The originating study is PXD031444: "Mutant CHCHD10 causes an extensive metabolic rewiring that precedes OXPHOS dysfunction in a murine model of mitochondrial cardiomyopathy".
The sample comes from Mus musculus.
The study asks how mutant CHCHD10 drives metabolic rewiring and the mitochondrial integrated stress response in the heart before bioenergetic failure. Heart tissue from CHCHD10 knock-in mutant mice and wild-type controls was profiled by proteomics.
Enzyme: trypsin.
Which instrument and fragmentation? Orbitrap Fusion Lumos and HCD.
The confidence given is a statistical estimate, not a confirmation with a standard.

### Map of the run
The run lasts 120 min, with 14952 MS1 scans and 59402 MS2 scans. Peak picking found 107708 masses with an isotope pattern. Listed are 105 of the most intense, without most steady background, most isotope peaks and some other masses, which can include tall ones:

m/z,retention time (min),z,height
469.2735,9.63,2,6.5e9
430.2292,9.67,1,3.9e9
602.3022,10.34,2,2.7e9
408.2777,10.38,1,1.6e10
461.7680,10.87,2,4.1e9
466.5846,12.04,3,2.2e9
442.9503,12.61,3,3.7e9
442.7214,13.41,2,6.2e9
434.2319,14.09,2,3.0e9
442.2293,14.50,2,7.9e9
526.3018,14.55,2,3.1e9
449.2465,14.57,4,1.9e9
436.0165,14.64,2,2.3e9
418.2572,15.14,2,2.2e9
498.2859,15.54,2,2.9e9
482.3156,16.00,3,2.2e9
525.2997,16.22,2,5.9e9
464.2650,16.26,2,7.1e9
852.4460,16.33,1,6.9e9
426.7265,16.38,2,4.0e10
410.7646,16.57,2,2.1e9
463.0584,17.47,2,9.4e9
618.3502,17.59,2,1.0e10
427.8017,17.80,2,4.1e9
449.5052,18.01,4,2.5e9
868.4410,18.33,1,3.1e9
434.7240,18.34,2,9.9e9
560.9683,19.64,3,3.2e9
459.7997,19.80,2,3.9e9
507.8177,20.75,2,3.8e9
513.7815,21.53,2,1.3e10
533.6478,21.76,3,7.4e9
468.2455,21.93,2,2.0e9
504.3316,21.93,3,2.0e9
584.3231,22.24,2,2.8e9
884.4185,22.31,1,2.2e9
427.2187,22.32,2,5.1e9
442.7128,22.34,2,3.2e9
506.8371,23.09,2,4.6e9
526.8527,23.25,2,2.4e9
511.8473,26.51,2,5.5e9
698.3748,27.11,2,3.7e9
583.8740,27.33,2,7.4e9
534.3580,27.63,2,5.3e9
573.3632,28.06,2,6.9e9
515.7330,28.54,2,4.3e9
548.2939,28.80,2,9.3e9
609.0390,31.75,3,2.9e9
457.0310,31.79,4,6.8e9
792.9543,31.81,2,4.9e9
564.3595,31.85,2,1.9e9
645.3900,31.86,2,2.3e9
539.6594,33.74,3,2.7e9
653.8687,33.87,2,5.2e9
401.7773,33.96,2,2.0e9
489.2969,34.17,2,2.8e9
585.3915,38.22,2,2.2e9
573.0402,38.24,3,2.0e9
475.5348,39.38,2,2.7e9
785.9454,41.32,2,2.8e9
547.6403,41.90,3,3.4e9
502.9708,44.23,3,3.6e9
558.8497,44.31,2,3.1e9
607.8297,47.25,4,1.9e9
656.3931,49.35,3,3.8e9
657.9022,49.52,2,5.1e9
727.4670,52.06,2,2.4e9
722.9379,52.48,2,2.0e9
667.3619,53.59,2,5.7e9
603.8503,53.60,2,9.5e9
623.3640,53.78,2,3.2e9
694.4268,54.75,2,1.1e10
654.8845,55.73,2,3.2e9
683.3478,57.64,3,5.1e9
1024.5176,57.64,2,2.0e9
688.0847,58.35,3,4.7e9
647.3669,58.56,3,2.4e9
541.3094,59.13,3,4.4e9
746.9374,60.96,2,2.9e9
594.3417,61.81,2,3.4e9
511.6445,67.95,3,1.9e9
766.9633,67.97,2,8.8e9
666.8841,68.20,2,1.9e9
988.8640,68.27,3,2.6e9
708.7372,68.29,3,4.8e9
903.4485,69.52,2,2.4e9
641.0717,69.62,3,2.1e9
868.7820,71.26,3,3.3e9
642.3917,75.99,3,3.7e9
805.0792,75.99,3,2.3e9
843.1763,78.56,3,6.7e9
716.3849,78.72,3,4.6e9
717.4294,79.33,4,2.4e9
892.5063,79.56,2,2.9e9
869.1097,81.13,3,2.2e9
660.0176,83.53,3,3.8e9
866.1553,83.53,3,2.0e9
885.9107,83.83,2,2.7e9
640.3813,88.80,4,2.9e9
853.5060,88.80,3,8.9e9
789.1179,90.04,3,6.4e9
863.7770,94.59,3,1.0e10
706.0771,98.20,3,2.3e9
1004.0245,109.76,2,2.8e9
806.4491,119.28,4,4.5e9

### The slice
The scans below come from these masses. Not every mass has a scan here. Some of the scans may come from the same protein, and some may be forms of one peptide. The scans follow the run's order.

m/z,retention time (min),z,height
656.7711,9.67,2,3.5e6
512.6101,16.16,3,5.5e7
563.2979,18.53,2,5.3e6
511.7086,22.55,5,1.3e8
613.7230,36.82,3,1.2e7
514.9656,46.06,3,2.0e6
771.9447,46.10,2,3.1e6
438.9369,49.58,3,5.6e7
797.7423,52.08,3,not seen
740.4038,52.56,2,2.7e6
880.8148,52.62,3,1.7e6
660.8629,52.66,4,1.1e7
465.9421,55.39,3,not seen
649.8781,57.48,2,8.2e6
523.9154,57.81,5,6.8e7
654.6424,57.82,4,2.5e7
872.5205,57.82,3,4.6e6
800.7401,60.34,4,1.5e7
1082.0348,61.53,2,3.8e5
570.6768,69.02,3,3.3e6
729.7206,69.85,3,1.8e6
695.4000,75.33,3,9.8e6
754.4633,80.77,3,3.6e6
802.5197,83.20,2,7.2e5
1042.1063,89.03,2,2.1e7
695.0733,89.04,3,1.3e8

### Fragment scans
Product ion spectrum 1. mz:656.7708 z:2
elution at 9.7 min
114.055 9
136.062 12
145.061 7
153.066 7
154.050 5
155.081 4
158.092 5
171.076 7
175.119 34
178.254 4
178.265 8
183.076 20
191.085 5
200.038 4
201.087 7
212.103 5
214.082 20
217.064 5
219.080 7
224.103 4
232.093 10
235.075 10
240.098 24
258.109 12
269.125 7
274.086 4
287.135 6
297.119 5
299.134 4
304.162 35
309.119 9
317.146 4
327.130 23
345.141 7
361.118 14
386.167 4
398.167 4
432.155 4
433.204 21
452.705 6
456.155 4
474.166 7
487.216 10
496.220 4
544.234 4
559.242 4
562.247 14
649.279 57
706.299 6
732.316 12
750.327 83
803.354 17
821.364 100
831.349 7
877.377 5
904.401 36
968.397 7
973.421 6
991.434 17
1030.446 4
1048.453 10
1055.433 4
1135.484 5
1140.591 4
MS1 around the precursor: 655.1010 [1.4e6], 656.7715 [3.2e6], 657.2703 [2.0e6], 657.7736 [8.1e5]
Assignment: [+42.0106]-ASGSM[+15.9949]ATSEEER (firm)
Peak identities:
b1: 114.055
internal-SG: 145.061
y1-NH3: 158.092
y1: 175.119
b2-H2O: 183.076
internal-M[+15.9949]A-CO: 191.085
b2: 201.087
internal-SGS-H2O: 214.082
internal-SM[+15.9949]-H2O: 217.064
internal-M[+15.9949]A: 219.080
internal-SGS: 232.093
internal-SM[+15.9949]: 235.075
b3-H2O: 240.098
b3: 258.109
y2-NH3: 287.135
y2: 304.162
a4: 317.146
b4-H2O: 327.130
b4: 345.141
y3: 433.204
b5-H2O: 474.166
y4-H2O: 544.234
y4: 562.247
y5: 649.279
y6-H2O: 732.316
y6: 750.327
y7-H2O: 803.354
y7: 821.364
y8-CH4SO: 904.401
y8: 968.397
y9-CH4SO: 991.434
y10-CH4SO: 1048.453
y9: 1055.433
y11-CH4SO: 1135.484

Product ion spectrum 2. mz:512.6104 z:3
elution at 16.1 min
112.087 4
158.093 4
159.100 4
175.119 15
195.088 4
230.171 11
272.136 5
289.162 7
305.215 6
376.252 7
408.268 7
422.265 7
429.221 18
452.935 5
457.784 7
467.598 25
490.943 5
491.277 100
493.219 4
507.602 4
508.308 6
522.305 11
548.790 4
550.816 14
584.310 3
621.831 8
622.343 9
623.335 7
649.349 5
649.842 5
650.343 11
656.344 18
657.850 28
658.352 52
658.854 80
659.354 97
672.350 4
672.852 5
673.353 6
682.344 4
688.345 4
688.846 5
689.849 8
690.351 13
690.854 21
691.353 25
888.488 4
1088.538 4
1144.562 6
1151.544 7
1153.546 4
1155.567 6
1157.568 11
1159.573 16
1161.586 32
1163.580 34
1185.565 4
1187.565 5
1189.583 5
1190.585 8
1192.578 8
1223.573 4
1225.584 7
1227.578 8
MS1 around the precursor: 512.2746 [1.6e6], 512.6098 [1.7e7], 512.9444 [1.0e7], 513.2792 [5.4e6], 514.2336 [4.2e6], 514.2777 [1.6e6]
Assignment: unassigned

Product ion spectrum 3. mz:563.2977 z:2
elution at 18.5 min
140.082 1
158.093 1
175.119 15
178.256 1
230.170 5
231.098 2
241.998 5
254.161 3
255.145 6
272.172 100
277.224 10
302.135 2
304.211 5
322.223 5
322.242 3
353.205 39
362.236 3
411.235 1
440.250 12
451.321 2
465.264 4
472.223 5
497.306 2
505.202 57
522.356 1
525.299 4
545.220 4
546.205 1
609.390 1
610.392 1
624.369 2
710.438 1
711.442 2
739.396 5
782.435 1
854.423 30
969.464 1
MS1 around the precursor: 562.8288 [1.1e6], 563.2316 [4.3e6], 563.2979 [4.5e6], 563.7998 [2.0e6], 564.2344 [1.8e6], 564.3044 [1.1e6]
Assignment: [+304.2071]-GYVDDPR (firm)
Peak identities:
y1-NH3: 158.093
y1: 175.119
y2-H2O: 254.161
y2-NH3: 255.145
y2: 272.172
b1: 362.236
a2: 497.306
b2: 525.299
b3: 624.369
b4: 739.396
b5: 854.423

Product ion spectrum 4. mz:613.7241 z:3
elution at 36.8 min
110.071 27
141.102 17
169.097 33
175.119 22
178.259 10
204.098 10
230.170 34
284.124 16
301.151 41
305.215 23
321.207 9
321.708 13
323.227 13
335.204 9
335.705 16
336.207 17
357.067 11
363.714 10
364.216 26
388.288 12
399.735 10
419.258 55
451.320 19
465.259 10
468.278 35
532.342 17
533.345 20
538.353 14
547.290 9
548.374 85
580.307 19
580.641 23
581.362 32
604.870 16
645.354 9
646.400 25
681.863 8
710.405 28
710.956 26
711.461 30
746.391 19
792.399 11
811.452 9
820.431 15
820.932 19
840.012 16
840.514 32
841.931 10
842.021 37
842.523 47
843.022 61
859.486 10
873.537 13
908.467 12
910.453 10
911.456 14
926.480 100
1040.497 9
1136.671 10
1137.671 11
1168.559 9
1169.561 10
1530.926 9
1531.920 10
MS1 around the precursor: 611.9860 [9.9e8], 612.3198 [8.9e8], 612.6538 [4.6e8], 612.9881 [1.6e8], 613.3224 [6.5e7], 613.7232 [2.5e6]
Assignment: [+304.2071]-NPETLK[+304.2071]PK[+304.2071] (firm)
Peak identities:
tag ion: 305.215
b1: 419.258
y1: 451.320
y2: 548.374
b3: 645.354
b6^2+: 646.400
y7^2+: 710.956
y7^2+ M+1: 711.461
b5: 859.486

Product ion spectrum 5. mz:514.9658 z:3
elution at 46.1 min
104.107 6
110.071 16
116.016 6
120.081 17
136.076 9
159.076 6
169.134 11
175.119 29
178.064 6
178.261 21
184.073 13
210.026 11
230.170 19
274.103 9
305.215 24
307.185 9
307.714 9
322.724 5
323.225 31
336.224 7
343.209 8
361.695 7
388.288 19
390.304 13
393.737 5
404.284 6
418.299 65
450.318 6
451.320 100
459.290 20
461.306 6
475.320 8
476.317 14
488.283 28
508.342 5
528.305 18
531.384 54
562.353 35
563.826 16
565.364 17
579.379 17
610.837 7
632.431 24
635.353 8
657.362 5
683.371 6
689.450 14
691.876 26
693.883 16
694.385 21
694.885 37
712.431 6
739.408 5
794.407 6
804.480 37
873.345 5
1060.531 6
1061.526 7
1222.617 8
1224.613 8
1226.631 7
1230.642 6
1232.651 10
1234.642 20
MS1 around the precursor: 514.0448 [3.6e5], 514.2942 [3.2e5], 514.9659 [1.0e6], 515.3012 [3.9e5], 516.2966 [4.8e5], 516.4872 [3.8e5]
Assignment: [+304.2071]-LLTGDC[+57.0215]QK[+304.2071] (firm)
Peak identities:
internal-TGD: 274.103
tag ion: 305.215
y3-NH3^2+: 361.695
a1: 390.304
b1: 418.299
y1: 451.320
b2: 531.384
y2-NH3: 562.353
y2: 579.379
b3: 632.431
b4: 689.450
y3: 739.408
b5: 804.480

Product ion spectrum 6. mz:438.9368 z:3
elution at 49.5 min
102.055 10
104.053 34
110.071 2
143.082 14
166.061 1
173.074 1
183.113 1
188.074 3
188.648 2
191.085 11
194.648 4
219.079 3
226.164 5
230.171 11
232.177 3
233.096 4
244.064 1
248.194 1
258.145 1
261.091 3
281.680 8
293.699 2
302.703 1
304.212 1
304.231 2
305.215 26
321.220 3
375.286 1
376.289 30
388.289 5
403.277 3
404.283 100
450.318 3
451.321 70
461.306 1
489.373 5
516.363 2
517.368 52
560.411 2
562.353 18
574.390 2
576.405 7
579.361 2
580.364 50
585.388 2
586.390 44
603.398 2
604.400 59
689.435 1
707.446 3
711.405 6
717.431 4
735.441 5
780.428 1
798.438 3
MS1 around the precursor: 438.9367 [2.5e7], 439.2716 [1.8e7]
Assignment: no reliable match

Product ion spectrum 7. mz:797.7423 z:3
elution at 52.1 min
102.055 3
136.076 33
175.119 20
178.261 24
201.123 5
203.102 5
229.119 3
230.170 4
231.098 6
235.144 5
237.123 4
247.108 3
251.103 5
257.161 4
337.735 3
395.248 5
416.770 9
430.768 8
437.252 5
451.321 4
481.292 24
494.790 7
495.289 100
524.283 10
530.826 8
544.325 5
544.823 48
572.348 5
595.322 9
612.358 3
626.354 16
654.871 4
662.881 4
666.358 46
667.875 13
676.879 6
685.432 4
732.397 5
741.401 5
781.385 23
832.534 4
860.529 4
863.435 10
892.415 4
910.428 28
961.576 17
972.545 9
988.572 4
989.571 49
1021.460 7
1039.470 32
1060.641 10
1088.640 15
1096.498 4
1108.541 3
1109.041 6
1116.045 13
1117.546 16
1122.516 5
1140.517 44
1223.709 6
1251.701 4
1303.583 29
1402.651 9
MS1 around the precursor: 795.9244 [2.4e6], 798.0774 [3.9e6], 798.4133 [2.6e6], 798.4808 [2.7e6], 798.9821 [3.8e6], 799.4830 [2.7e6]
Assignment: [+304.2071]-RGAISAEVYTEEDAASYVR (firm)
Peak identities:
imm. E: 102.055
imm. Y: 136.076
y1: 175.119
internal-IS: 201.123
internal-TE-CO: 203.102
internal-EV: 229.119
internal-TE: 231.098
internal-SY: 251.103
y2-NH3: 257.161
b5^2+: 395.248
b6^2+: 430.768
y3: 437.252
b7^2+: 495.289
y4: 524.283
b8^2+: 544.823
b3-NH3: 572.348
y5: 595.322
b9^2+: 626.354
y6: 666.358
b10-H2O^2+: 667.875
b10^2+: 676.879
b4-NH3: 685.432
b11-H2O^2+: 732.397
b11^2+: 741.401
y7: 781.385
a6: 832.534
b6: 860.529
b13^2+: 863.435
y8-H2O: 892.415
y8: 910.428
a7: 961.576
b7-NH3: 972.545
b7: 989.571
y9-H2O: 1021.460
y9: 1039.470
a8: 1060.641
b8: 1088.640
y10-H2O: 1122.516
y10: 1140.517
a9: 1223.709
b9: 1251.701
y11: 1303.583
y12: 1402.651

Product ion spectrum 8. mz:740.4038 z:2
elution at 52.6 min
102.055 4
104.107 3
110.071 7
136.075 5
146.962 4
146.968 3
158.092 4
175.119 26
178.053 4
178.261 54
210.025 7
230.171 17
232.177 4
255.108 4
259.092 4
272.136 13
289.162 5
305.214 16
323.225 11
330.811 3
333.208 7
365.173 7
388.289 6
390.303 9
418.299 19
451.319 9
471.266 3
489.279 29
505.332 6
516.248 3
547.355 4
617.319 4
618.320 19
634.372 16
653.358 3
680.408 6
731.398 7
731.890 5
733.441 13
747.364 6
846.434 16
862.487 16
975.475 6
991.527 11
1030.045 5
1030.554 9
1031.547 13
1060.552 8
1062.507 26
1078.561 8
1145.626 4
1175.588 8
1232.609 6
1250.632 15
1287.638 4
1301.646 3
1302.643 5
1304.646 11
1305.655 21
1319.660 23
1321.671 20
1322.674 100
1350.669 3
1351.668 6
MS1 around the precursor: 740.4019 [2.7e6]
Assignment: [+304.2071]-LSEVEESINR (firm)
Peak identities:
imm. E: 102.055
y1-NH3: 158.092
y1: 175.119
y2-NH3: 272.136
y2: 289.162
tag ion: 305.214
a1: 390.303
b1: 418.299
y4-H2O: 471.266
y4: 489.279
b2: 505.332
y5: 618.320
b3: 634.372
p-H2O^2+: 731.398
p-NH3^2+: 731.890
b4: 733.441
y6: 747.364
y7: 846.434
b5: 862.487
y8: 975.475
b6: 991.527
b7-H2O: 1060.552
y9: 1062.507
b7: 1078.561

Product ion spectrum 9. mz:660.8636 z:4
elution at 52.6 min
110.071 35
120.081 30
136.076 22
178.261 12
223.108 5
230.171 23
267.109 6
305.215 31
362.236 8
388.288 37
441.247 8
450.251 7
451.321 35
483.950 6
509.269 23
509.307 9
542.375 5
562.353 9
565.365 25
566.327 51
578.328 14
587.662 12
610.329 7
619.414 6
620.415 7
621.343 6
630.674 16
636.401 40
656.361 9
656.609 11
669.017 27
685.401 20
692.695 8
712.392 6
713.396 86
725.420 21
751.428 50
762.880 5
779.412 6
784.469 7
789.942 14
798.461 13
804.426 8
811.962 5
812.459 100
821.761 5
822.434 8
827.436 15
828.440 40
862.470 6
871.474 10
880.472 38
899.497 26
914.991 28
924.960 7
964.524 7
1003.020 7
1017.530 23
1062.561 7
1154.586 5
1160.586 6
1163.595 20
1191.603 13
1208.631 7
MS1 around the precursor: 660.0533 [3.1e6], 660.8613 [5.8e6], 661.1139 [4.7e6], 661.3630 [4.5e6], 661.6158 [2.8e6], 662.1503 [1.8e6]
Assignment: [+304.2071]-GFGFVSYEK[+304.2071]HEDANK[+304.2071] (firm)
Peak identities:
imm. H: 110.071
imm. F: 120.081
imm. Y: 136.076
internal-HE: 267.109
tag ion: 305.215
b1: 362.236
y1: 451.321
y7^3+: 483.950
y6^2+: 509.269
b2: 509.307
internal-EK[+304.2071]: 562.353
y2: 565.365
b3: 566.327
b10^3+: 587.662
y10^3+: 610.329
b11^3+: 630.674
y3: 636.401
p-H2O^4+: 656.361
p-NH3^4+: 656.609
b12^3+: 669.017
a4: 685.401
b13^3+: 692.695
b4: 713.396
y7^2+: 725.420
y4: 751.428
a5: 784.469
y8^2+: 789.942
b5: 812.459
internal-YEK[+304.2071]H: 862.470
y9^2+: 871.474
y5: 880.472
b6: 899.497
y10^2+: 914.991
y11^2+: 964.524
b12^2+: 1003.020
y6: 1017.530
b7: 1062.561
b8: 1191.603

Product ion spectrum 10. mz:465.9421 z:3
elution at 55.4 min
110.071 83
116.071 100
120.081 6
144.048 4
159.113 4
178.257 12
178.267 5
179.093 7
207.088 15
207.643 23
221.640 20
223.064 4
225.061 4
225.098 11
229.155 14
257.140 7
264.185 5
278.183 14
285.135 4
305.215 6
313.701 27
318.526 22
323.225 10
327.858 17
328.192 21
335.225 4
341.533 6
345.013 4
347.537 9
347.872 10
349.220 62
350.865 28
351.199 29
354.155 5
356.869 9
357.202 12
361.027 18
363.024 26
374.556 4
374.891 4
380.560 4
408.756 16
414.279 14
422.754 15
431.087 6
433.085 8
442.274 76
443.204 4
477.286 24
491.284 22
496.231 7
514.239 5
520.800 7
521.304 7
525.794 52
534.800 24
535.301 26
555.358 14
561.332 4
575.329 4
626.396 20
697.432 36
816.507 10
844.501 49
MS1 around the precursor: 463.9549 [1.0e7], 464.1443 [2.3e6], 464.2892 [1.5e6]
Assignment: [+304.2071]-HIAAFHSVLP (firm)
Peak identities:
imm. H: 110.071
y1: 116.071
imm. F: 120.081
internal-HS-H2O: 207.088
b1^2+: 221.640
internal-HS: 225.098
y2: 229.155
internal-FH-CO: 257.140
b2^2+: 278.183
internal-FH: 285.135
tag ion: 305.215
b3^2+: 313.701
b4^2+: 349.220
a1: 414.279
b5^2+: 422.754
b1: 442.274
internal-AFHS: 443.204
b6^2+: 491.284
b7-H2O^2+: 525.794
b7^2+: 534.800
b7^2+ M+1: 535.301
b2: 555.358
b8-H2O^2+: 575.329
b3: 626.396
b4: 697.432
a5: 816.507
b5: 844.501

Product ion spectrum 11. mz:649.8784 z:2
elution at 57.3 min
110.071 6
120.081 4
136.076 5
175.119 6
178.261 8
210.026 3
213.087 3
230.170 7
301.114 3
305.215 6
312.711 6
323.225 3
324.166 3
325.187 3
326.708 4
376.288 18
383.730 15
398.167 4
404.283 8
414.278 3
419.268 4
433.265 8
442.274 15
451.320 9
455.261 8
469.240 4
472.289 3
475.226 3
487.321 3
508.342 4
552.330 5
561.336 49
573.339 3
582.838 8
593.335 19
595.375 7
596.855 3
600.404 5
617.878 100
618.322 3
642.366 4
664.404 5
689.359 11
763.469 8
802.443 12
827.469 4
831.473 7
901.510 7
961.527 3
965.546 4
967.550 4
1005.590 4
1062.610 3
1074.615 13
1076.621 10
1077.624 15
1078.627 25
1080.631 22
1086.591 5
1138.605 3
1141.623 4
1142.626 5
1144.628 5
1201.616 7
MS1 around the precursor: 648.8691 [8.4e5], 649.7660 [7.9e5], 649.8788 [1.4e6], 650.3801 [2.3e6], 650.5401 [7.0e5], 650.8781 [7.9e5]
Assignment: [+304.2071]-VM[+15.9949]LYPSRI (good)
Peak identities:
imm. Y: 136.076
tag ion: 305.215
a1: 376.288
b1: 404.283
y4-NH3: 455.261
y4: 472.289
b2-CH4SO: 487.321
b3-CH4SO: 600.404
p-CH4SO^2+: 617.878
y5-NH3: 618.322
b3: 664.404
b4-CH4SO: 763.469
b4: 827.469
y7-CH4SO: 831.473

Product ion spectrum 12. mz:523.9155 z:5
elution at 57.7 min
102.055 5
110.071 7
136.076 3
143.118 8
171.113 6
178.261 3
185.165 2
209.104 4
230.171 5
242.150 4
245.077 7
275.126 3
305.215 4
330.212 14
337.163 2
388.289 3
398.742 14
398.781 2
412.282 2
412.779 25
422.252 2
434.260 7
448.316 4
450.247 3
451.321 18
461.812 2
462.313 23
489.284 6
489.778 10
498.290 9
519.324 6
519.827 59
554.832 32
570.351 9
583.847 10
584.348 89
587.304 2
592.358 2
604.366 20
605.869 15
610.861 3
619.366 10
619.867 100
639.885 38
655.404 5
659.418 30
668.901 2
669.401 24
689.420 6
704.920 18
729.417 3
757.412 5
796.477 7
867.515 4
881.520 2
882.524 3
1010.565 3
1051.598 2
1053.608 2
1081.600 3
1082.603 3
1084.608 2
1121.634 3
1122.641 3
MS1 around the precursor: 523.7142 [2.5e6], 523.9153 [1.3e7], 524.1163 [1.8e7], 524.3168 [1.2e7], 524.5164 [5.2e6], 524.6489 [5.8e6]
Assignment: [+304.2071]-SK[+304.2071]VDEAVAVLQAHHAK[+304.2071] (firm)
Peak identities:
imm. E: 102.055
imm. H: 110.071
internal-AV-CO: 143.118
internal-AV: 171.113
internal-AH: 209.104
internal-LQ: 242.150
internal-DE: 245.077
internal-HH: 275.126
tag ion: 305.215
y3^2+: 330.212
internal-QAH: 337.163
y4^2+: 398.742
b2^2+: 412.779
y5^2+: 434.260
internal-LQAH: 450.247
y1: 451.321
b3^2+: 462.313
y6-NH3^2+: 489.778
y6^2+: 498.290
b4^2+: 519.827
y7^2+: 554.832
b5^2+: 584.348
y8^2+: 604.366
b6-H2O^2+: 610.861
b6^2+: 619.867
y9^2+: 639.885
y3: 659.418
b7^2+: 669.401
y10^2+: 689.420
b8^2+: 704.920
y4: 796.477
y5: 867.515

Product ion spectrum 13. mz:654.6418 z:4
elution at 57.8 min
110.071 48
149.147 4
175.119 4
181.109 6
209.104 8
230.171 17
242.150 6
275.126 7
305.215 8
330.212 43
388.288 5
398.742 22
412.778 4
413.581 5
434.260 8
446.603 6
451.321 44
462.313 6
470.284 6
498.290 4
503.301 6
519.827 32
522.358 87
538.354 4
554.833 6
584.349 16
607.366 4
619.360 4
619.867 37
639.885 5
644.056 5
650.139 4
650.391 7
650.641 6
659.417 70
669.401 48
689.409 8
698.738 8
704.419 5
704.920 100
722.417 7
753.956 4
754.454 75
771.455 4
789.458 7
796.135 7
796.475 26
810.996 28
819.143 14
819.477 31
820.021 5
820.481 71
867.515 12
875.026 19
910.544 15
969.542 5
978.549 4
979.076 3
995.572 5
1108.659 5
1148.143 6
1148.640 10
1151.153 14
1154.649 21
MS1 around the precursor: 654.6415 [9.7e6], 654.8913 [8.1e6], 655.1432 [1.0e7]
The same neutral mass as scan 12, at another charge and at about the same time. Recurring here: that scan's y3^2+, y4, y4^2+, y5, y5^2+, y6^2+, y7^2+ and y9^2+.
Assignment: [+304.2071]-SK[+304.2071]VDEAVAVLQAHHAK[+304.2071] (firm)
Peak identities:
imm. H: 110.071
internal-AH-CO: 181.109
internal-AH: 209.104
internal-LQ: 242.150
internal-HH: 275.126
tag ion: 305.215
y3^2+: 330.212
y4^2+: 398.742
b2^2+: 412.778
y5^2+: 434.260
y1: 451.321
b3^2+: 462.313
y6^2+: 498.290
b4^2+: 519.827
y2: 522.358
y7^2+: 554.833
b5^2+: 584.349
b6^2+: 619.867
y9^2+: 639.885
p-H2O^4+: 650.139
p-NH3^4+: 650.391
p-NH3^4+ M+1: 650.641
y3: 659.417
b7^2+: 669.401
b14^3+: 698.738
b8^2+: 704.920
b15^3+: 722.417
b9^2+: 754.454
y12^2+: 789.458
y4: 796.475
b10^2+: 810.996
y5: 867.515
b11^2+: 875.026
b12^2+: 910.544
y6-NH3: 978.549
b13^2+: 979.076
y6: 995.572
y7: 1108.659

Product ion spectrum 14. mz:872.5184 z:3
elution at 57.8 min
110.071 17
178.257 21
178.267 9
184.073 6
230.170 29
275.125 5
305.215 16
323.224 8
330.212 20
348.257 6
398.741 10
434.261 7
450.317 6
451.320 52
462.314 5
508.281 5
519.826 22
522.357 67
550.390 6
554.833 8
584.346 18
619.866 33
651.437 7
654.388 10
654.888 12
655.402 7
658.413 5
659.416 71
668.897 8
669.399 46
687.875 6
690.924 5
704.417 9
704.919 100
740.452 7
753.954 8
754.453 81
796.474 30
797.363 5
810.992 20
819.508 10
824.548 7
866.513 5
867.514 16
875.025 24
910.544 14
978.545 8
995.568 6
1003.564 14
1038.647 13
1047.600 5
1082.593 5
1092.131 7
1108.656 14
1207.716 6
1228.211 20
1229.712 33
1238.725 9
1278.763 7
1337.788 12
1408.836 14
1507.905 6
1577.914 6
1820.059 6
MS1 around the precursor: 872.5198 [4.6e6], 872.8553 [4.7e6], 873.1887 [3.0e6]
The same neutral mass as scan 13, in a different charge state and at about the same time. Shared peaks include scan 13's y3^2+, y4, y4^2+, y5, y5^2+, y6, y7 and y7^2+.
Assignment: [+304.2071]-SK[+304.2071]VDEAVAVLQAHHAK[+304.2071] (firm)
Peak identities:
imm. H: 110.071
internal-HH: 275.125
tag ion: 305.215
y3^2+: 330.212
y4^2+: 398.741
y5^2+: 434.261
y1: 451.320
b3^2+: 462.314
b4^2+: 519.826
y2: 522.357
y7^2+: 554.833
b5^2+: 584.346
b6^2+: 619.866
y3: 659.416
b7^2+: 669.399
b8^2+: 704.919
b9^2+: 754.453
y4: 796.474
b10^2+: 810.992
b2: 824.548
p-H2O^3+: 866.513
y5: 867.514
b11^2+: 875.025
b12^2+: 910.544
y6-NH3: 978.545
y6: 995.568
b4: 1038.647
b14^2+: 1047.600
y7: 1108.656
y8: 1207.716
b6: 1238.725
y9: 1278.763
b7: 1337.788
b8: 1408.836
b9: 1507.905
y12: 1577.914
b12: 1820.059

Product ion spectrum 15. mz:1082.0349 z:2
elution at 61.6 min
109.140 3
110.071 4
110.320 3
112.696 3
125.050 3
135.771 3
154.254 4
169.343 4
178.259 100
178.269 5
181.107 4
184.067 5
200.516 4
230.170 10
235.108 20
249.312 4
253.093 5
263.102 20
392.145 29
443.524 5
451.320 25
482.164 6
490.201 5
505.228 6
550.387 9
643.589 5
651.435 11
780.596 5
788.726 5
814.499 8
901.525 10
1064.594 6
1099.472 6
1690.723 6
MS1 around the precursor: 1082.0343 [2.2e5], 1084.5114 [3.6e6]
Assignment: no confident match

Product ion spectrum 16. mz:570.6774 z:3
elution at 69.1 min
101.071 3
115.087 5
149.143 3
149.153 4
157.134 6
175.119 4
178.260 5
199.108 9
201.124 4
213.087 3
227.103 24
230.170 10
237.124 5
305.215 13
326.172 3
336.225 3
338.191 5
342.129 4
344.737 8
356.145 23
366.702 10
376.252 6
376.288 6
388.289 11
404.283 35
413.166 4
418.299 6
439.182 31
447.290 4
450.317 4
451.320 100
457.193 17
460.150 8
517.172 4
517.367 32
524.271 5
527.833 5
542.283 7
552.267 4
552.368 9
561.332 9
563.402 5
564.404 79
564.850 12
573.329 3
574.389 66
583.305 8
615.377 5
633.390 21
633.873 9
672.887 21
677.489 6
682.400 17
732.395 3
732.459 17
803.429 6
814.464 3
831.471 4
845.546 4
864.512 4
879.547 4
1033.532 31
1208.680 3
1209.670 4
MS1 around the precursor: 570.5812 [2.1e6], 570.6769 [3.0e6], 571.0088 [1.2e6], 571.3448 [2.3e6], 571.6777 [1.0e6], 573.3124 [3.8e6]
Assignment: [+304.2071]-VLGPC[+57.0215]SDILK[+304.2071] (firm)
Peak identities:
tag ion: 305.215
a1: 376.288
b1: 404.283
y1: 451.320
internal-PC[+57.0215]SD: 460.150
b2: 517.367
y2: 564.404
b3: 574.389
y3: 677.489
b5: 831.471
y5: 879.547
b7: 1033.532
Apparently also in the isolation window: [+304.2071]-ISQVLGNEIK[+304.2071] (3+), giving b3 633.390, b4 732.459, b5 845.546, y5 864.512

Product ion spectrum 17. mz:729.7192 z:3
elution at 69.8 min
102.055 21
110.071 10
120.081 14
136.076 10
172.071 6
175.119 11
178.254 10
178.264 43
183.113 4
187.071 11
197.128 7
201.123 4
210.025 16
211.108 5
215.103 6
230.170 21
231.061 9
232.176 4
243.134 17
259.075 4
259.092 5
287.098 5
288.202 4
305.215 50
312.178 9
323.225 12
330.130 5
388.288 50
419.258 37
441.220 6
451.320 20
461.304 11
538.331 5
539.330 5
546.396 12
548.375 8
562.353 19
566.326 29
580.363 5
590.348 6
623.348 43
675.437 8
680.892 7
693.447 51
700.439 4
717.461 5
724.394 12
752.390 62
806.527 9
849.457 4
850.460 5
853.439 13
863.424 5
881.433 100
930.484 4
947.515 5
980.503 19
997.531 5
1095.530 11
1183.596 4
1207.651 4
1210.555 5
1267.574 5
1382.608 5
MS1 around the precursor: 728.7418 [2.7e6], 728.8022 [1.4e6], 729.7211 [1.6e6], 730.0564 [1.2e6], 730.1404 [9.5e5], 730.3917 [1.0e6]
Assignment: [+304.2071]-NFGEEVDDGNLK[+304.2071]EL (firm)
Peak identities:
imm. E: 102.055
imm. F: 120.081
internal-GN: 172.071
internal-GE: 187.071
internal-VD: 215.103
internal-DD: 231.061
y2-H2O: 243.134
internal-EE: 259.092
internal-DGN: 287.098
tag ion: 305.215
internal-VDD: 330.130
b1: 419.258
a2: 538.331
internal-LK[+304.2071]: 546.396
internal-K[+304.2071]E: 562.353
b2: 566.326
b3: 623.348
y3-H2O: 675.437
y3: 693.447
internal-GNLK[+304.2071]: 717.461
a4: 724.394
b4: 752.390
y4: 806.527
a5: 853.439
b5-H2O: 863.424
b5: 881.433
b6: 980.503
b7: 1095.530
y8: 1207.651
b8: 1210.555
b9: 1267.574

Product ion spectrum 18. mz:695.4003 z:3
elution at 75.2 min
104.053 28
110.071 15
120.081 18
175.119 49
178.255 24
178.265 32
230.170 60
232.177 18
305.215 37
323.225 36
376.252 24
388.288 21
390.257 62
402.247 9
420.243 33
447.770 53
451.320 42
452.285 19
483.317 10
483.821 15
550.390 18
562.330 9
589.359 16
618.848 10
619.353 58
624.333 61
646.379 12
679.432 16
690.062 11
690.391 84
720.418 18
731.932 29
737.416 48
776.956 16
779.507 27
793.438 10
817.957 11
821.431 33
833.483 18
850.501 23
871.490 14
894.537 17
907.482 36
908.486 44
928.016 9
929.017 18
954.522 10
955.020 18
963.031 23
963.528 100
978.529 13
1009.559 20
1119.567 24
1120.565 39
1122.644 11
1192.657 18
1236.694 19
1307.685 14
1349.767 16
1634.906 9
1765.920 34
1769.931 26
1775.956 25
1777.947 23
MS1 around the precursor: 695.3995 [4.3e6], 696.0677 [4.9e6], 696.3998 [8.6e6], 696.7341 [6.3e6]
Assignment: [+304.2071]-DIK[+304.2071]PDNFLMGIGR (good)
Peak identities:
imm. M: 104.053
imm. F: 120.081
y1: 175.119
tag ion: 305.215
y4: 402.247
b1: 420.243
b3^2+: 483.317
b5^2+: 589.359
y6: 646.379
y7: 793.438
y8: 907.482
y10: 1119.567
Apparently also in the isolation window: [+304.2071]-FGDLLNIDDTAK[+304.2071]R (3+), giving b3 624.333, b4 737.416, y4 779.507, b5 850.501, y5 894.537, y6 1009.559, y7 1122.644, b8 1192.657, y8 1236.694, b9 1307.685, y9 1349.767, y12 1634.906

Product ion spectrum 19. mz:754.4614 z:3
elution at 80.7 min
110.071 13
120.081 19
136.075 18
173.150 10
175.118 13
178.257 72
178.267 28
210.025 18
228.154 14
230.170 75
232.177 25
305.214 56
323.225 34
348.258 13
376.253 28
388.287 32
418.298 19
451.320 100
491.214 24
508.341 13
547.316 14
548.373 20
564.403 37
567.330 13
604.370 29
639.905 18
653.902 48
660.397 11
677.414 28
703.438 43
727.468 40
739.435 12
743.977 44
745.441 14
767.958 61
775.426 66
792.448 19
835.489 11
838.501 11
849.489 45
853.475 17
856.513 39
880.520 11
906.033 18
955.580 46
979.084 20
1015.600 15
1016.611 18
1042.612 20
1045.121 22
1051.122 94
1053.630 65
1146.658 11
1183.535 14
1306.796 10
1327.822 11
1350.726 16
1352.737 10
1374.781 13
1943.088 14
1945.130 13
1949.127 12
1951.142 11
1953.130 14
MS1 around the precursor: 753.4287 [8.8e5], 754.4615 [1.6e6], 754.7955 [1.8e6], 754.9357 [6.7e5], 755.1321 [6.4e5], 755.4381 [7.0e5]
Assignment: [+304.2071]-AGNLDK[+304.2071]VVEYLK[+304.2071] (firm)
Peak identities:
imm. Y: 136.075
tag ion: 305.214
a1: 348.258
b1: 376.253
y1: 451.320
b3: 547.316
y2: 564.403
b6^2+: 604.370
b7^2+: 653.902
b4: 660.397
b8^2+: 703.438
y3: 727.468
y7^2+: 743.977
b9^2+: 767.958
b5: 775.426
y4-H2O: 838.501
b10^2+: 849.489
y4: 856.513
b11^2+: 906.033
y5: 955.580
b7: 1306.796

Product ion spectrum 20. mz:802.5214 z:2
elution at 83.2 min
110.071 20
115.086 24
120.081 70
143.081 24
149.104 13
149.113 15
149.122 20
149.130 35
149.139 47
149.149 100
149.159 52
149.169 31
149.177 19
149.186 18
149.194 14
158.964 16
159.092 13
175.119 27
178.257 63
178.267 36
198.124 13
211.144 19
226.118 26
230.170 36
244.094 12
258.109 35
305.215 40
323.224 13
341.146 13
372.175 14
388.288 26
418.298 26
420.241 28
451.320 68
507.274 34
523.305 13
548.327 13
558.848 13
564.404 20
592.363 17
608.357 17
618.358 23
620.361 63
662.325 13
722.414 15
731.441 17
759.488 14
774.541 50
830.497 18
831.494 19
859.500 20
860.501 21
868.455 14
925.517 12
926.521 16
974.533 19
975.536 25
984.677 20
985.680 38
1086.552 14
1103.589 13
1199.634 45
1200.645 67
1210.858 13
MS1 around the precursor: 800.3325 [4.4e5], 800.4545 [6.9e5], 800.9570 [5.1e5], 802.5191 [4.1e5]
Assignment: [+304.2071]-DSIPLPIIK[+304.2071] (firm)
Peak identities:
tag ion: 305.215
b1: 420.241
y1: 451.320
b2: 507.274
y2: 564.404
a3: 592.363
b3: 620.361
y4: 774.541
b5: 830.497
b5 M+1: 831.494
y6: 984.677

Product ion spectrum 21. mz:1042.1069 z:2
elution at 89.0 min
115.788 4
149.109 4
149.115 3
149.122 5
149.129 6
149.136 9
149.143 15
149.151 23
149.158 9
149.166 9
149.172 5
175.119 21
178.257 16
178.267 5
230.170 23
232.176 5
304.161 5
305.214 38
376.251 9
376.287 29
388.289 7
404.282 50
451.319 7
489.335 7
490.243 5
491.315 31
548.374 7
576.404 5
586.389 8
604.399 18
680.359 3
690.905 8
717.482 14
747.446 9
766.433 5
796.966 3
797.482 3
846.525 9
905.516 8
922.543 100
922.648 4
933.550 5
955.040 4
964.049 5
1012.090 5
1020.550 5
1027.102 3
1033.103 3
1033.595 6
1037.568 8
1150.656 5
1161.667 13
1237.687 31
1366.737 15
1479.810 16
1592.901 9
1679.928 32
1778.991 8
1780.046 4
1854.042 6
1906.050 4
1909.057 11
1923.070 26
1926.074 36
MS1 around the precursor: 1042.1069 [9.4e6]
Assignment: [+304.2071]-VSILESLDK[+304.2071]WER (firm)
Peak identities:
y1: 175.119
y2: 304.161
tag ion: 305.214
a1: 376.287
b1: 404.282
y3: 490.243
b2: 491.315
a3: 576.404
b3-H2O: 586.389
b3: 604.399
b4: 717.482
b9^2+: 797.482
b5: 846.525
y4-NH3: 905.516
y4: 922.543
b6: 933.550
y5-NH3: 1020.550
p-H2O^2+: 1033.103
p-NH3^2+: 1033.595
y5: 1037.568
y6: 1150.656
b8: 1161.667
y7: 1237.687
y8: 1366.737
y9: 1479.810
y10: 1592.901
y11: 1679.928
b10: 1780.046

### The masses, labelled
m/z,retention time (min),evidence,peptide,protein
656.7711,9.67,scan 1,[+42.0106]-ASGSM[+15.9949]ATSEEER,Prkar1a
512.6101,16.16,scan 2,not assigned,-
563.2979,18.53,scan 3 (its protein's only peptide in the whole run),[+304.2071]-GYVDDPR,Nudt9 (or a close relative) (rests on one peptide)
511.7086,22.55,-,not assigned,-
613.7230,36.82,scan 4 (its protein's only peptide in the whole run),[+304.2071]-NPETLK[+304.2071]PK[+304.2071],S2bpcox16 (rests on one peptide)
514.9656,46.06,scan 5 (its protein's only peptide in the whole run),[+304.2071]-LLTGDC[+57.0215]QK[+304.2071],Grwd1 (rests on one peptide)
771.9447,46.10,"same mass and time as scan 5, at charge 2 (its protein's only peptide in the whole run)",[+304.2071]-LLTGDC[+57.0215]QK[+304.2071],Grwd1 (rests on one peptide)
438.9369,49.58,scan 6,not assigned,-
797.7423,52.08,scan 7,[+304.2071]-RGAISAEVYTEEDAASYVR,Prkar1a
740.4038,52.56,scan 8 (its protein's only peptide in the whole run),[+304.2071]-LSEVEESINR,Commd1 (rests on one peptide)
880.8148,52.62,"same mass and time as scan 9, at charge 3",[+304.2071]-GFGFVSYEK[+304.2071]HEDANK[+304.2071],Pabpc4
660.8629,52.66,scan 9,[+304.2071]-GFGFVSYEK[+304.2071]HEDANK[+304.2071],Pabpc4
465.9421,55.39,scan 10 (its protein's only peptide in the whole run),[+304.2071]-HIAAFHSVLP,Sco2 (rests on one peptide)
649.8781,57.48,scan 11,[+304.2071]-VM[+15.9949]LYPSRI,Rpl35a
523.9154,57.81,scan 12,[+304.2071]-SK[+304.2071]VDEAVAVLQAHHAK[+304.2071],Pabpc4
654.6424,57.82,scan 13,[+304.2071]-SK[+304.2071]VDEAVAVLQAHHAK[+304.2071],Pabpc4
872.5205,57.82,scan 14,[+304.2071]-SK[+304.2071]VDEAVAVLQAHHAK[+304.2071],Pabpc4
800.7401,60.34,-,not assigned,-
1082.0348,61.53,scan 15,not assigned,-
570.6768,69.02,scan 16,[+304.2071]-VLGPC[+57.0215]SDILK[+304.2071],Prkar1a
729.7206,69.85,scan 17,[+304.2071]-NFGEEVDDGNLK[+304.2071]EL,Pabpc4
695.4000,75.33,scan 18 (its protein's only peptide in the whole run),[+304.2071]-DIK[+304.2071]PDNFLMGIGR,Csnk1a1 (rests on one peptide)
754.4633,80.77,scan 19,[+304.2071]-AGNLDK[+304.2071]VVEYLK[+304.2071],Ank2
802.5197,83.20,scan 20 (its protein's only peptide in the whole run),[+304.2071]-DSIPLPIIK[+304.2071],Ralgapb (rests on one peptide)
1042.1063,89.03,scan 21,[+304.2071]-VSILESLDK[+304.2071]WER,Prkar1a
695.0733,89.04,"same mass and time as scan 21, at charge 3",[+304.2071]-VSILESLDK[+304.2071]WER,Prkar1a

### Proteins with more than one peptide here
- Scans 1, 7, 16 and 21: 4 peptides of cAMP-dependent protein kinase type I-alpha regulatory subunit (Prkar1a, Q9DBC7). These scans cover residues 2-13, 97-115, 253-264 and 358-367 of its 381 residues.
- Scans 9, 12, 13, 14 and 17: 3 peptides of Polyadenylate-binding protein (Pabpc4, Q6PHQ9). These scans cover residues 197-210, 232-246 and 630-645 of its 660 residues.